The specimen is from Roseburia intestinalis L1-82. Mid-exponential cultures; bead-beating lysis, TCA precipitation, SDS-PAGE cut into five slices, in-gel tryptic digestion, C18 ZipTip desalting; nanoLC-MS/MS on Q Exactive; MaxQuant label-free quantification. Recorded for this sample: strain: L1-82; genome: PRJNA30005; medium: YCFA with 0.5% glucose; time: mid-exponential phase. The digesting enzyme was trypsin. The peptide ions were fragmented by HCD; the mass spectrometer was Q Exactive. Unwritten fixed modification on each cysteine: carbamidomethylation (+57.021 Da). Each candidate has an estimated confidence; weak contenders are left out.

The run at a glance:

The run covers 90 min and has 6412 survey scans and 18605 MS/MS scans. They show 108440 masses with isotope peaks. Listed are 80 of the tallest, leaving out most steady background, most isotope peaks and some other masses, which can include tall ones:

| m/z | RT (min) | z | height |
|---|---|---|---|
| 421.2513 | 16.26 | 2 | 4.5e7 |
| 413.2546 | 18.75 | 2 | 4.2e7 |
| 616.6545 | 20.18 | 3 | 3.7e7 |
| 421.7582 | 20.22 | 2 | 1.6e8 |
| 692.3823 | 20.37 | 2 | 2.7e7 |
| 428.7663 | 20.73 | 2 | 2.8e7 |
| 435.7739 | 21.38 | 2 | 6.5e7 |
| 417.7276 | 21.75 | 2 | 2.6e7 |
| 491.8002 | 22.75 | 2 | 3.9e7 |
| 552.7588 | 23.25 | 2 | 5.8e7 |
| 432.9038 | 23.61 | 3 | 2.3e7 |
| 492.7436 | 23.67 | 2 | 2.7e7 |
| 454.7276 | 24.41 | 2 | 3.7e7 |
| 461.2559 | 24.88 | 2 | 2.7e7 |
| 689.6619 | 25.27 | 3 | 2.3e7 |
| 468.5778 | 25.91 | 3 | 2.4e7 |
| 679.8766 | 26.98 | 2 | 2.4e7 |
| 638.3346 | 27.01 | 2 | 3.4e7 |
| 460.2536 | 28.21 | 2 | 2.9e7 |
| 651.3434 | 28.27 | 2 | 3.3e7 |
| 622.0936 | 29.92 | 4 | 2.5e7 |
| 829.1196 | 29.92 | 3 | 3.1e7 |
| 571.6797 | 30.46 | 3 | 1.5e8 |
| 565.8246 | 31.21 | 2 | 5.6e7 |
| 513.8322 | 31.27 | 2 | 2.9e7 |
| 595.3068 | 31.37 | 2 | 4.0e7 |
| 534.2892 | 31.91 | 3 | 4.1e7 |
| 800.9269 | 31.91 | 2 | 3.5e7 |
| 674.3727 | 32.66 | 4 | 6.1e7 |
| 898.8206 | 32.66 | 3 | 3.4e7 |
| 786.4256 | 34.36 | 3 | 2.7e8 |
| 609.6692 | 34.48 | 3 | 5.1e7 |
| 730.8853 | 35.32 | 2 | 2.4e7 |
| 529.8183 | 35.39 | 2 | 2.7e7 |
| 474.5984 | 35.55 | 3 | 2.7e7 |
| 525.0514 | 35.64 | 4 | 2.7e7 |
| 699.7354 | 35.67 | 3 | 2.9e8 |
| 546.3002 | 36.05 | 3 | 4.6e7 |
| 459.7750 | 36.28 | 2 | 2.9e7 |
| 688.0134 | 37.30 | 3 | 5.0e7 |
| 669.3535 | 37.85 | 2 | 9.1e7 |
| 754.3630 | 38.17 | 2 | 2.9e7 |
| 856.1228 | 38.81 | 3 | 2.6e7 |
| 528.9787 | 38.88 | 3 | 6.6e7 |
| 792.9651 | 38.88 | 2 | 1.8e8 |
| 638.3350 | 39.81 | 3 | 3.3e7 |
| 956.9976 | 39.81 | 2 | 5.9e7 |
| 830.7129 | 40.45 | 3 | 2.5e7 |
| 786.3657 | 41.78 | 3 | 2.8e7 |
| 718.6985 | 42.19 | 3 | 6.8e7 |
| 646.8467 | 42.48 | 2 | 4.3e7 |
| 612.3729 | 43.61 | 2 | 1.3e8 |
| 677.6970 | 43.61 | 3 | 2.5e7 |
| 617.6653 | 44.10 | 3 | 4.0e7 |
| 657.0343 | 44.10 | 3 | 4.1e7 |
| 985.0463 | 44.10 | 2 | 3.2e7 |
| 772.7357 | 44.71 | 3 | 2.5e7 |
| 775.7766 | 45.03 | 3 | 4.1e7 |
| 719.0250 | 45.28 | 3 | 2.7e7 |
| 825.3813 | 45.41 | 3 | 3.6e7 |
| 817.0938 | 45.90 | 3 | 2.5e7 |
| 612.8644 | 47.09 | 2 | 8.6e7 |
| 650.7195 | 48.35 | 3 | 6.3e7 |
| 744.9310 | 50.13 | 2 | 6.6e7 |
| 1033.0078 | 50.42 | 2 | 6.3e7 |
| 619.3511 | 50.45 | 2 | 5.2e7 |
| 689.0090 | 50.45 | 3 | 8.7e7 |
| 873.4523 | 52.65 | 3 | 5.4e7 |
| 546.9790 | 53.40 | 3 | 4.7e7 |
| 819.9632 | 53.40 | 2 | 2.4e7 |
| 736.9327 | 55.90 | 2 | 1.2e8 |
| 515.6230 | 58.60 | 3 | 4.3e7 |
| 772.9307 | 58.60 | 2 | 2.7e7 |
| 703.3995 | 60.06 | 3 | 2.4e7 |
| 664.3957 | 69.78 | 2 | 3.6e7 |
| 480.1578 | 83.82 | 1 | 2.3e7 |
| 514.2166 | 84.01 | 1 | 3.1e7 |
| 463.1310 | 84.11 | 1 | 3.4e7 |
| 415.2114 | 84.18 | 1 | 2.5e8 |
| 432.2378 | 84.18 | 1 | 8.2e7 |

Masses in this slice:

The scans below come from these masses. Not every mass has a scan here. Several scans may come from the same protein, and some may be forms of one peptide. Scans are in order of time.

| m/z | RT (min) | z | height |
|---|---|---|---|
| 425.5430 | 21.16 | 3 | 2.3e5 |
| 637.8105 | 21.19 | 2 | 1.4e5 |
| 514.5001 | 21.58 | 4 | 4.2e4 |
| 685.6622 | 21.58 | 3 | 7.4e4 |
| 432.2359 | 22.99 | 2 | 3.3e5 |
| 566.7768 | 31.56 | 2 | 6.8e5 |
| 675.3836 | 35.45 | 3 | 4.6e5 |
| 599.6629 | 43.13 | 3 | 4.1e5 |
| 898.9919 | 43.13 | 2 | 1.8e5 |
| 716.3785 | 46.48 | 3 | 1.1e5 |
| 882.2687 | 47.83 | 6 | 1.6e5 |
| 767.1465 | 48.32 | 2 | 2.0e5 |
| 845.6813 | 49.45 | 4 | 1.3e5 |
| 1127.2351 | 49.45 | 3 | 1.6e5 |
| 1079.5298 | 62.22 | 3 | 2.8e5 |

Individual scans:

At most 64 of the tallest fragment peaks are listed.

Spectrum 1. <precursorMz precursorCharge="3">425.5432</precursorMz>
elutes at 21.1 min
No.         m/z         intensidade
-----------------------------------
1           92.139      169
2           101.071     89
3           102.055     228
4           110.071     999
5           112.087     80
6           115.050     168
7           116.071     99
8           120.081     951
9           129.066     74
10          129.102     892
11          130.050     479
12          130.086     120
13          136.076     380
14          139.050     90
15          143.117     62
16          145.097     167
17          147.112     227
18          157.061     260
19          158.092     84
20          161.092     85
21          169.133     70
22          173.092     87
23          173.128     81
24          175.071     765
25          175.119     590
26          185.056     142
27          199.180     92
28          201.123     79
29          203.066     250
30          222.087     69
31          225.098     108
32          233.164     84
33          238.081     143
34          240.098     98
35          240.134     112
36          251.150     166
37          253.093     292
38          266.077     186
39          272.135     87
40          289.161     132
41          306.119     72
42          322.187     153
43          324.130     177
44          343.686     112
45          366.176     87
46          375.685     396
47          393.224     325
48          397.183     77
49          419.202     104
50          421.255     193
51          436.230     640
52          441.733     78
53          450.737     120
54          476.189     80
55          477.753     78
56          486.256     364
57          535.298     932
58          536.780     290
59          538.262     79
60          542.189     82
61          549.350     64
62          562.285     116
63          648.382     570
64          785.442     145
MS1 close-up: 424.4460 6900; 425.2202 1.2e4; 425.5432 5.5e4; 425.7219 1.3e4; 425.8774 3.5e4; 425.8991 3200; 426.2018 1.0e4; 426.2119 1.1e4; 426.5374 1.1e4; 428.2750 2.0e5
Match: DSTADHLVFNR 0.99
Ion assignments: imm. H = 110.071, imm. F = 120.081, y4 = 535.298, a2 = 175.071, y3 = 436.230, y1 = 175.119, y5 = 648.382, y8^2 = 486.256, y6^2 = 393.224, int(DH) = 253.093, y9^2 = 536.780, b2 = 203.066, int(ADH) = 324.130, int(TA-28) = 145.097, int(HL) = 251.150, y6 = 785.442, b2-18 = 185.056, y2 = 289.161, y7^2 = 450.737, int(DH-28) = 225.098, y3-17 = 419.202, int(TA) = 173.092, int(DHL) = 366.176, y2-17 = 272.135, y1-17 = 158.092, imm. R-17 = 112.087, y7-18^2 = 441.733

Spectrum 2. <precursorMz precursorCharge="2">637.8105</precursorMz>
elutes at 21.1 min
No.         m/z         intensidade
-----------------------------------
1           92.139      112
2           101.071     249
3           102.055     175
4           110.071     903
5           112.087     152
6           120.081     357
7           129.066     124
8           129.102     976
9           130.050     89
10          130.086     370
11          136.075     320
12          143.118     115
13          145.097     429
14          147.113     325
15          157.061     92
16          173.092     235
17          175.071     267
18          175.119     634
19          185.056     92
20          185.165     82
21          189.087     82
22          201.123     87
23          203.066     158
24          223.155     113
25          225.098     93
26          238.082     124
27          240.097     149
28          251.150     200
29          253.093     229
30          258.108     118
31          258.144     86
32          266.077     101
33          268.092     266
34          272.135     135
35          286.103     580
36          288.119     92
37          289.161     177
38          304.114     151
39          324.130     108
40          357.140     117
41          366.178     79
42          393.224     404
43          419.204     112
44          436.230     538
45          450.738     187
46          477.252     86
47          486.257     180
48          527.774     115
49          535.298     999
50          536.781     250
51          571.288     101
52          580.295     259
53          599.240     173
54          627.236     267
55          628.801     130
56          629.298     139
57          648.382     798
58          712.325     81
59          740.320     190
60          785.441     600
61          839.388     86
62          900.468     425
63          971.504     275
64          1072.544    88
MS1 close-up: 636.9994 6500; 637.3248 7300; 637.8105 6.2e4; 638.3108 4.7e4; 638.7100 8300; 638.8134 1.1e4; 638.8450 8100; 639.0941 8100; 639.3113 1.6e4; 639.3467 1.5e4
The same neutral mass as scan 1, in a different charge state and at about the same time. Shared peaks include scan 1's y3, y4, y5, y6, y6^2, y7^2, y8^2 and y9^2.
Match: DSTADHLVFNR 0.99
Ion assignments: y4 = 535.298, imm. H = 110.071, y5 = 648.382, y1 = 175.119, y6 = 785.441, b3-18 = 286.103, y3 = 436.230, int(TA-28) = 145.097, y7 = 900.468, y6^2 = 393.224, imm. F = 120.081, y8 = 971.504, b6 = 627.236, a2 = 175.071, y10^2 = 580.295, y9^2 = 536.781, int(TA) = 173.092, int(DH) = 253.093, int(HL) = 251.150, b7 = 740.320, y7^2 = 450.738, y8^2 = 486.257, y2 = 289.161, a6 = 599.240, b2 = 203.066, imm. R-17 = 112.087, b3 = 304.114, precursor-17^2 = 629.298, y2-17 = 272.135, precursor-18^2 = 628.801, b4-18 = 357.140, y9-18^2 = 527.774, int(HL-28) = 223.155, y3-17 = 419.204, int(ADH) = 324.130, y10-18^2 = 571.288, int(DH-28) = 225.098, b2-18 = 185.056, int(TAD) = 288.119, y9 = 1072.544, b8 = 839.388, y8-18^2 = 477.252, int(ST) = 189.087, a7 = 712.325, int(DHL) = 366.178

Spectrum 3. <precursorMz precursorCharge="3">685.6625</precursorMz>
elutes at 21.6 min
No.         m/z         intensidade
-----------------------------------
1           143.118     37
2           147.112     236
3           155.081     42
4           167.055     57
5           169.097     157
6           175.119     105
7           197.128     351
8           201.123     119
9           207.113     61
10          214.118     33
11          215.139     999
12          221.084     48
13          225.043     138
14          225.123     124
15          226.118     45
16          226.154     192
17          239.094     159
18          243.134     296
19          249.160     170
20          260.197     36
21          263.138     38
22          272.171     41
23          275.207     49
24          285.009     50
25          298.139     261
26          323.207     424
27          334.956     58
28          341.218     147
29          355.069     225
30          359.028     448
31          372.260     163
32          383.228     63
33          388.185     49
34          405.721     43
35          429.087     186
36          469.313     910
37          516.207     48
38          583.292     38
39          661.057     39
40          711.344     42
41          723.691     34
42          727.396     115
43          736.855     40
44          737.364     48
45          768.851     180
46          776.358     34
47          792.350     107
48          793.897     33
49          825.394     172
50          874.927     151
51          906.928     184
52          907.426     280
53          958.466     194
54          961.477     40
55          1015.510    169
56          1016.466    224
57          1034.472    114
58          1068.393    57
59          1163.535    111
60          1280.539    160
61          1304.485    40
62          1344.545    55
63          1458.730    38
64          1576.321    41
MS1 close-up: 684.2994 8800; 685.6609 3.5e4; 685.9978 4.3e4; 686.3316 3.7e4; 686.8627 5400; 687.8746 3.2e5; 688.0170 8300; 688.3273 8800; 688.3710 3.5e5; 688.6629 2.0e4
Match: ELYIDREDFM[Oxidation]EEPPKK 0.99
Ion assignments: a2 = 215.139, y4 = 469.313, int(PPK) = 323.207, b2 = 243.134, y14^2 iso1 = 907.426, y1 = 147.112, b8-18 = 1016.466, int(PK) = 226.154, y14^2 = 906.928, y12^2 = 768.851, y13^2 = 825.394, y3 = 372.260, y14-64^2 = 874.927, b2-18 = 225.123, y6 = 727.396, b8 = 1034.472, b9-18 = 1163.535, b3-18 = 388.185, y2 = 275.207, int(DRED) = 516.207, y11^2 = 711.344, y12-64^2 = 736.855

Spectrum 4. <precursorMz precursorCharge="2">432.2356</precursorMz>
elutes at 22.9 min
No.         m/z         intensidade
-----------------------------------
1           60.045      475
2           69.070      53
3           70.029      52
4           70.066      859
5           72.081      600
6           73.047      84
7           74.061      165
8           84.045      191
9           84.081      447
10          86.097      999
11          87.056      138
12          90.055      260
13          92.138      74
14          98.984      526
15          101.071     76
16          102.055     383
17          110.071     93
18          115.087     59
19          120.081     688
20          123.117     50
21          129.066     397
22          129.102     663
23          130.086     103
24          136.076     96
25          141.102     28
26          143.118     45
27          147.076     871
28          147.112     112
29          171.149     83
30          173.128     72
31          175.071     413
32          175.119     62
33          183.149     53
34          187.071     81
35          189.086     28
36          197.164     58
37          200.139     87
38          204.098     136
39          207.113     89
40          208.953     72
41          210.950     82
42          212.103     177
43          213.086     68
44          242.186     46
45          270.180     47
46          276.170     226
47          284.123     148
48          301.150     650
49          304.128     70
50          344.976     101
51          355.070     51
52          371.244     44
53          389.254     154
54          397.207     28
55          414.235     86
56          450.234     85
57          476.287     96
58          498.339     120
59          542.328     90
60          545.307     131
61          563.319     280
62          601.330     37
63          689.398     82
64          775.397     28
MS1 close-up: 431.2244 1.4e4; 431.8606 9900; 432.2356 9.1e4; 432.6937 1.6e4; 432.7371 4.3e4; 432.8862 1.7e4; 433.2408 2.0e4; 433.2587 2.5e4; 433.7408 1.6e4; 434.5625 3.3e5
Match: SSFKLPNA 0.99
Ion assignments: imm. L/I = 86.097, a2 = 147.076, imm. P = 70.066, imm. F = 120.081, y3 = 301.150, a1 = 60.045, imm. K-17 = 84.081, b2 = 175.071, b5 = 563.319, y1 = 90.055, int(FK) = 276.170, int(PN) = 212.103, int(FKL) = 389.254, y3-17 = 284.123, imm. N = 87.056, y2 = 204.098, b5-18 = 545.307, int(SFKL) = 476.287, y5 = 542.328, y4 = 414.235, b4 = 450.234, y6 = 689.398, y2-17 = 187.071, b3-18 = 304.128, int(KL) = 242.186, y4-17 = 397.207

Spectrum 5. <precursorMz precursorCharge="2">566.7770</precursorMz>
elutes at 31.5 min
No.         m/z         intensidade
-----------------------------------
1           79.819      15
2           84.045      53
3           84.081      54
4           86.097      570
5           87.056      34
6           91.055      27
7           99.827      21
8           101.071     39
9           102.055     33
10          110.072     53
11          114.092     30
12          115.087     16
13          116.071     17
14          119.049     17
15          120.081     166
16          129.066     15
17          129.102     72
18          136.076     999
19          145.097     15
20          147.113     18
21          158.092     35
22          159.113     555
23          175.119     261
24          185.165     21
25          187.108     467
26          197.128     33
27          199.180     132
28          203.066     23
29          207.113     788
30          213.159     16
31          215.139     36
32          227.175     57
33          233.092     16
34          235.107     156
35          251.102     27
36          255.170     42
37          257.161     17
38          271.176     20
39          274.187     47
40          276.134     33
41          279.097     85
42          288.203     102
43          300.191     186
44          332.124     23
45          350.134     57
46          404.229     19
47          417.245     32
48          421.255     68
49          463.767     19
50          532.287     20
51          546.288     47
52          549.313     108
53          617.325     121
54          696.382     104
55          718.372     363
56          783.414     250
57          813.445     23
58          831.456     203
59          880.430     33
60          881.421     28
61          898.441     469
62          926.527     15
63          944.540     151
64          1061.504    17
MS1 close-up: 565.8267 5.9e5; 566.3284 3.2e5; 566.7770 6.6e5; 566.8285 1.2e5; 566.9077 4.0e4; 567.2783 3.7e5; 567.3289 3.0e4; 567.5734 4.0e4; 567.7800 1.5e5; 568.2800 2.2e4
Match: AYDSFQFVR 0.99
Ion assignments: imm. Y = 136.076, a2 = 207.113, y7 = 898.441, y1 = 175.119, y6 = 783.414, imm. F = 120.081, b2 = 235.107, y4 = 549.313, y5 = 696.382, int(YD) = 279.097, y3 = 421.255, b3 = 350.134, imm. Q-17 = 84.045, y2 = 274.187, imm. Q = 101.071, y1-17 = 158.092, y7-18 = 880.430, int(FQ) = 276.134, y7-17 = 881.421, int(YD-28) = 251.102, b3-18 = 332.124, int(DS) = 203.066, y4-17 = 532.287, y3-17 = 404.229, y2-17 = 257.161, y8 = 1061.504
Probable second peptide in the scan: SVLLTAEELR, charge 2, m/z 565.83; its peaks: b2 = 187.108, y2 = 288.203, b3 = 300.191, y3 = 417.245, y4 = 546.288, y5 = 617.325, y6 = 718.372, y7 = 831.456, y8 = 944.540

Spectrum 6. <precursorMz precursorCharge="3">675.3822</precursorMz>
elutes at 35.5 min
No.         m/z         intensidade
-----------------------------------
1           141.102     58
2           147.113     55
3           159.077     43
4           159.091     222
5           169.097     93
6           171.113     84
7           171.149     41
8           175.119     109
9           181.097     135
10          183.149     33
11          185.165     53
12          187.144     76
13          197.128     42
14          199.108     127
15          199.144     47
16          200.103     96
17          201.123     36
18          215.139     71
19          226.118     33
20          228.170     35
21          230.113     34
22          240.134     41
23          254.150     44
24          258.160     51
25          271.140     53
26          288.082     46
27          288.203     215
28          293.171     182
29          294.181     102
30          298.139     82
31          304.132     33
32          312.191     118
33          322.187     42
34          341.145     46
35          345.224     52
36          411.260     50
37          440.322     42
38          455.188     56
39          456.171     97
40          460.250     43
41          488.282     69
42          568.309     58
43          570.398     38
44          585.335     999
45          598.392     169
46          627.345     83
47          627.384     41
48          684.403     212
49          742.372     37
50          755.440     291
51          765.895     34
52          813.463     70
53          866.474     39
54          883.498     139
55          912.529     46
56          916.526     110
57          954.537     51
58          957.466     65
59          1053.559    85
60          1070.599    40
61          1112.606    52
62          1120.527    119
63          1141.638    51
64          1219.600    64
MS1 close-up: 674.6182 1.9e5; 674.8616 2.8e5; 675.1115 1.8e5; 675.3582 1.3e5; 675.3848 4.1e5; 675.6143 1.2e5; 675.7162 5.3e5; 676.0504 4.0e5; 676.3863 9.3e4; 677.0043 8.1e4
Match: VKGTIQWVSAAQAVPAEIR 0.99
Ion assignments: y5 = 585.335, y7 = 755.440, imm. W = 159.091, y2 = 288.203, y6 = 684.403, y5^2 = 293.171, y8 = 883.498, y1 = 175.119, int(AQ) = 200.103, int(PA) = 169.097, int(AV) = 171.113, int(PAE) = 298.139, int(TI-28) = 187.144, int(TI) = 215.139, b7 = 813.463, y4 = 488.282, y5-17 = 568.309, int(PA-28) = 141.102, int(AAQ) = 271.140, y11 = 1112.606, b11 = 1141.638, y9 = 954.537, b8 = 912.529, int(GT) = 159.077, int(VP) = 197.128, b6 = 627.384, b10 = 1070.599, y8-17 = 866.474, b2 = 228.170, int(SAA) = 230.113

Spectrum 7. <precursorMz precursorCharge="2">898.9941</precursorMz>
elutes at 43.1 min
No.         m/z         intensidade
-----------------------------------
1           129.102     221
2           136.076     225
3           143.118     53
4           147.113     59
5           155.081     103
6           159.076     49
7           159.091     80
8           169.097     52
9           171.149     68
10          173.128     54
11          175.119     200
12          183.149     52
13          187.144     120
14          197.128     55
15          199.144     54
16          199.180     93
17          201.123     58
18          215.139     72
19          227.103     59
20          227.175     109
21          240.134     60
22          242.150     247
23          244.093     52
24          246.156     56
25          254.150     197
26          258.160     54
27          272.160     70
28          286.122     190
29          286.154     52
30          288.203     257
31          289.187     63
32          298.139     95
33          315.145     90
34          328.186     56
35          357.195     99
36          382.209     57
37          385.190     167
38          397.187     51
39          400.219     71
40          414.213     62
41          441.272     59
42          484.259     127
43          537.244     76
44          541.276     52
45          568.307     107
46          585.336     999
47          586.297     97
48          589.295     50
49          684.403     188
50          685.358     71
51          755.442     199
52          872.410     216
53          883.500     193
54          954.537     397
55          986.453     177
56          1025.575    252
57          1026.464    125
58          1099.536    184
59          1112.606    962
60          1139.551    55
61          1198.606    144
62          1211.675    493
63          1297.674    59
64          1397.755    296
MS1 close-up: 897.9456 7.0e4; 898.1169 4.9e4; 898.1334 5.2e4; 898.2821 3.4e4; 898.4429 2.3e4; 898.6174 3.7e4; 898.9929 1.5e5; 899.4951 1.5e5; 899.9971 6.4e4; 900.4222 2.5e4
Against scan 6, this peptide measures about 227.15 Da lighter. Shared peaks include that scan's y1, y2, y5, y6, y7, y8, y9 and y11. Shifted by that mass: scan 6's b7 to 586.297 (b5 here).
Match: GTIQWVSAAQAVPAEIR 0.99
Ion assignments: y5 = 585.336, y11 = 1112.606, y12 = 1211.675, y9 = 954.537, y13 = 1397.755, y2 = 288.203, y10 = 1025.575, int(IQ) = 242.150, y1 = 175.119, y7 = 755.442, b3-18 = 254.150, y8 = 883.500, y6 = 684.403, y5-17 = 568.307, b5 = 586.297, int(PAE) = 298.139, int(QW) = 315.145, imm. W = 159.091, b4 = 400.219, b3 = 272.160, int(QWV) = 414.213, b4-18 = 382.209, int(VP) = 197.128, int(WV-28) = 258.160, int(PA) = 169.097, int(WV) = 286.154, b2 = 159.076
Probable second peptide in the scan: TIPGMVVINPADDVEAR, charge 2, m/z 898.97; its peaks: b2 = 215.139, y2 = 246.156, y5 = 589.295, y8 = 872.410, y9 = 986.453, y10 = 1099.536, y11 = 1198.606, y12 = 1297.674

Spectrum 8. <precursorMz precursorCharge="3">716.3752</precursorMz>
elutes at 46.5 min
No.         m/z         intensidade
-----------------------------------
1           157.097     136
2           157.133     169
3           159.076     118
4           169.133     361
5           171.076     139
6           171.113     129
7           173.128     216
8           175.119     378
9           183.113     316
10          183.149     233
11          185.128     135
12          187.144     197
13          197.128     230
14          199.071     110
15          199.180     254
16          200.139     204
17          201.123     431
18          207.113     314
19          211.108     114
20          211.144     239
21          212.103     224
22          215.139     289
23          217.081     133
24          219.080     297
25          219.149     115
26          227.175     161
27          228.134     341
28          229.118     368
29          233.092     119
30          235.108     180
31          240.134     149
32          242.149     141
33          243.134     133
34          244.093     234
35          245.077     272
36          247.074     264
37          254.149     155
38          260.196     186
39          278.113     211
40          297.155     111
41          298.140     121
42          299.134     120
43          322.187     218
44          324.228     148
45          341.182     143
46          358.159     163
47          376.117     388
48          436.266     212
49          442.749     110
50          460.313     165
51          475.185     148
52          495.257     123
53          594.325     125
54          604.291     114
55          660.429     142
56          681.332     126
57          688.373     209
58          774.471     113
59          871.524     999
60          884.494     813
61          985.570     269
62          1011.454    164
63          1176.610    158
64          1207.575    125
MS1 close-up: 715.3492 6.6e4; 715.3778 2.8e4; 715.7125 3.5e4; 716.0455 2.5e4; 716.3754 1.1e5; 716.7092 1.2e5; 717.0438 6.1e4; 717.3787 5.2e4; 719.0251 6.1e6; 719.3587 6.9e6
Match: GVYNEDGSLNLNPNSLTVLK 0.90
Ion assignments: y8 = 871.524, y9 = 985.570, y8^2 = 436.266, y2 = 260.196, y4 = 460.313, y6 = 660.429, b2 = 157.097, y7 = 774.471

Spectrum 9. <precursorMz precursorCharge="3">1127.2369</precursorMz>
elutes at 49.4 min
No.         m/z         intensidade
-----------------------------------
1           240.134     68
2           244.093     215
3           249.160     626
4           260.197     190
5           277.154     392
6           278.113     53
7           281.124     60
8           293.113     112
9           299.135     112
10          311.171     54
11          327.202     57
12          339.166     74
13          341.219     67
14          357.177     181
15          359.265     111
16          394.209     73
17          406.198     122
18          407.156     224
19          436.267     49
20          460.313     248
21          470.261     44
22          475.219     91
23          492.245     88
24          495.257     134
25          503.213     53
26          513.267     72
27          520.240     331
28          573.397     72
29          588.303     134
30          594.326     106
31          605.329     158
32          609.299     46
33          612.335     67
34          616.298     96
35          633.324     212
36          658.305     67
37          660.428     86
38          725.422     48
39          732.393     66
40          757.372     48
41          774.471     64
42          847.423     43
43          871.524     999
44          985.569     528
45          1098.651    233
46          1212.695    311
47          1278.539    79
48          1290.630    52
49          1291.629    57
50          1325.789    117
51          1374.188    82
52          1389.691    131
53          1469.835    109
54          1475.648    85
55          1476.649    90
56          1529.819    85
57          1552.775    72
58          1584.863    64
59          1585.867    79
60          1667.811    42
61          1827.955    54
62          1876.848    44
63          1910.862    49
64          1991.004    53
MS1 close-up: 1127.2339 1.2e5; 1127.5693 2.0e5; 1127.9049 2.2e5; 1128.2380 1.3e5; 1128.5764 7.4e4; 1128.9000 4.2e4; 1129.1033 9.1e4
Relative to scan 8, the neutral mass is about 1232.59 Da heavier. The peaks in common include scan 8's y2, y4, y6, y7, y8, y8^2 and y9. Shifted by that mass: that scan's b2 to 1389.691 (b12 here).
Match: LYENIVDEEKGVYNEDGSLNLNPNSLTVLK 0.99
Ion assignments: y8 = 871.524, a2 = 249.160, y9 = 985.569, b2 = 277.154, b4 = 520.240, y11 = 1212.695, y4 = 460.313, y10 = 1098.651, int(YEN) = 407.156, int(EN) = 244.093, b5 = 633.324, y2 = 260.197, int(ENI) = 357.177, a5 = 605.329, b12 = 1389.691, b3 = 406.198, y12 = 1325.789, int(PNS) = 299.135, int(YE) = 293.113, y3 = 359.265, y14 = 1469.835, b5-17 = 616.298, a4 = 492.245, y6 = 660.428, y25^2 = 1374.188, y15 iso1 = 1585.867, int(ENI-18) = 339.166, int(PNSLT) = 513.267, y5 = 573.397, int(LNL) = 341.219, int(PNSLTV) = 612.335, b6 = 732.393, y7 = 774.471, y15 = 1584.863, int(PNS-18) = 281.124, int(NIV) = 327.202, b11 iso1 = 1291.629, y17 = 1827.955, int(YN) = 278.113, b4-17 = 503.213, y18 = 1991.004, b11 = 1290.630, y8^2 = 436.267, b16 = 1910.862, b7 = 847.423

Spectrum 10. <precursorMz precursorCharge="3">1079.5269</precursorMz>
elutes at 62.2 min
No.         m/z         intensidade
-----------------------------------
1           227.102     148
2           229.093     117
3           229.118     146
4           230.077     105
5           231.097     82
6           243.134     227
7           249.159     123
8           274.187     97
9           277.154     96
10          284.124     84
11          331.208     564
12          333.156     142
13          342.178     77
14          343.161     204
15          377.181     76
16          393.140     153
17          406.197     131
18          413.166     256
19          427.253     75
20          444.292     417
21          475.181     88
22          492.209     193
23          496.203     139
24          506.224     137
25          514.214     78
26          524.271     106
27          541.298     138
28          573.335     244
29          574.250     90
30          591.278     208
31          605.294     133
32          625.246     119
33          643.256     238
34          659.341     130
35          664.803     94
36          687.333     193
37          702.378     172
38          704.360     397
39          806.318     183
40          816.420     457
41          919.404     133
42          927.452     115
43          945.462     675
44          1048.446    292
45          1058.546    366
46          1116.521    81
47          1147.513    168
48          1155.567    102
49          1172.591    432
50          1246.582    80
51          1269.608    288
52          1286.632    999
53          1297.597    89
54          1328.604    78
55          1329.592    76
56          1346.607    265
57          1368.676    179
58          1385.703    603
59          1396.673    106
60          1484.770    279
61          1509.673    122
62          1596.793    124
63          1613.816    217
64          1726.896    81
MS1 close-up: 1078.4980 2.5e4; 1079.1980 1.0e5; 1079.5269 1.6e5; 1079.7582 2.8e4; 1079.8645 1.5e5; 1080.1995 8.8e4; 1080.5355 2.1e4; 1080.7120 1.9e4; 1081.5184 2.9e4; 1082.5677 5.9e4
Match: VVIDNYPEGETEYLEVVNNLENEELGVR isolated at M+1 0.99
Ion assignments: y11 = 1286.632, y8 = 945.462, y12 = 1385.703, y3 = 331.208, y7 = 816.420, y10 = 1172.591, y4 = 444.292, b6 = 704.360, y9 = 1058.546, y11-17 = 1269.608, y13 = 1484.770, b12 = 1346.607, int(PEGE) = 413.166, y5 = 573.335, int(PEGETE) = 643.256, int(LE) = 243.134, y14 = 1613.816, int(IDN) = 343.161, b6-17 = 687.333, y12-17 = 1368.676, y6 = 702.378, int(DNY) = 393.140, int(PE) = 227.102, int(ID) = 229.118, b5 = 541.298, int(IDNY) = 506.224, int(EYL) = 406.197, y14-17 = 1596.793, int(YL-28) = 249.159, b13 = 1509.673, int(NN) = 229.093, y8-18 = 927.452, b5-17 = 524.271, int(DN) = 230.077, y10-17 = 1155.567, y2 = 274.187, int(YL) = 277.154, int(PEG) = 284.124, int(ET) = 231.097, b10 = 1116.521, y15 = 1726.896, int(PEGET) = 514.214, b12-18 = 1328.604, int(NNL) = 342.178, b12-17 = 1329.592, b4 = 427.253

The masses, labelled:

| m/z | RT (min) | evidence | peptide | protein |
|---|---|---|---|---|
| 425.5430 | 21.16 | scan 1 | DSTADHLVFNR | glnS |
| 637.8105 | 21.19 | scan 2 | DSTADHLVFNR | glnS |
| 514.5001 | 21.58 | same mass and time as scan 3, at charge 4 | ELYIDREDFM[Oxidation]EEPPKK | glnS |
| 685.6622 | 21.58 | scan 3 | ELYIDREDFM[Oxidation]EEPPKK | glnS |
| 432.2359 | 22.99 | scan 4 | SSFKLPNA | glnS |
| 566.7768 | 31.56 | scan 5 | AYDSFQFVR | glnS |
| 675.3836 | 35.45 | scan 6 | VKGTIQWVSAAQAVPAEIR | glnS |
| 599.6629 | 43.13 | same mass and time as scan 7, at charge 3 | GTIQWVSAAQAVPAEIR | glnS |
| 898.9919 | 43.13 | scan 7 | GTIQWVSAAQAVPAEIR | glnS |
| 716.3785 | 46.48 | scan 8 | GVYNEDGSLNLNPNSLTVLK | glnS |
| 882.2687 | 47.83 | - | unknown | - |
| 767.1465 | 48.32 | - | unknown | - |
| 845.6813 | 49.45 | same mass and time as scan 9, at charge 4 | LYENIVDEEKGVYNEDGSLNLNPNSLTVLK | glnS |
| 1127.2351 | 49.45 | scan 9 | LYENIVDEEKGVYNEDGSLNLNPNSLTVLK | glnS |
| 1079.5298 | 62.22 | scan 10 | VVIDNYPEGETEYLEVVNNLENEELGVR isolated at M+1 | glnS |

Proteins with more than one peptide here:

- Scans 1, 2, 3, 4, 5, 6, 7, 8, 9 and 10: 9 peptides of Glutamine--tRNA ligase (glnS, C7GGI6). These scans cover residues 358-385, 392-407, 460-508, 521-529, 539-549 and 555-562 of its 562 residues.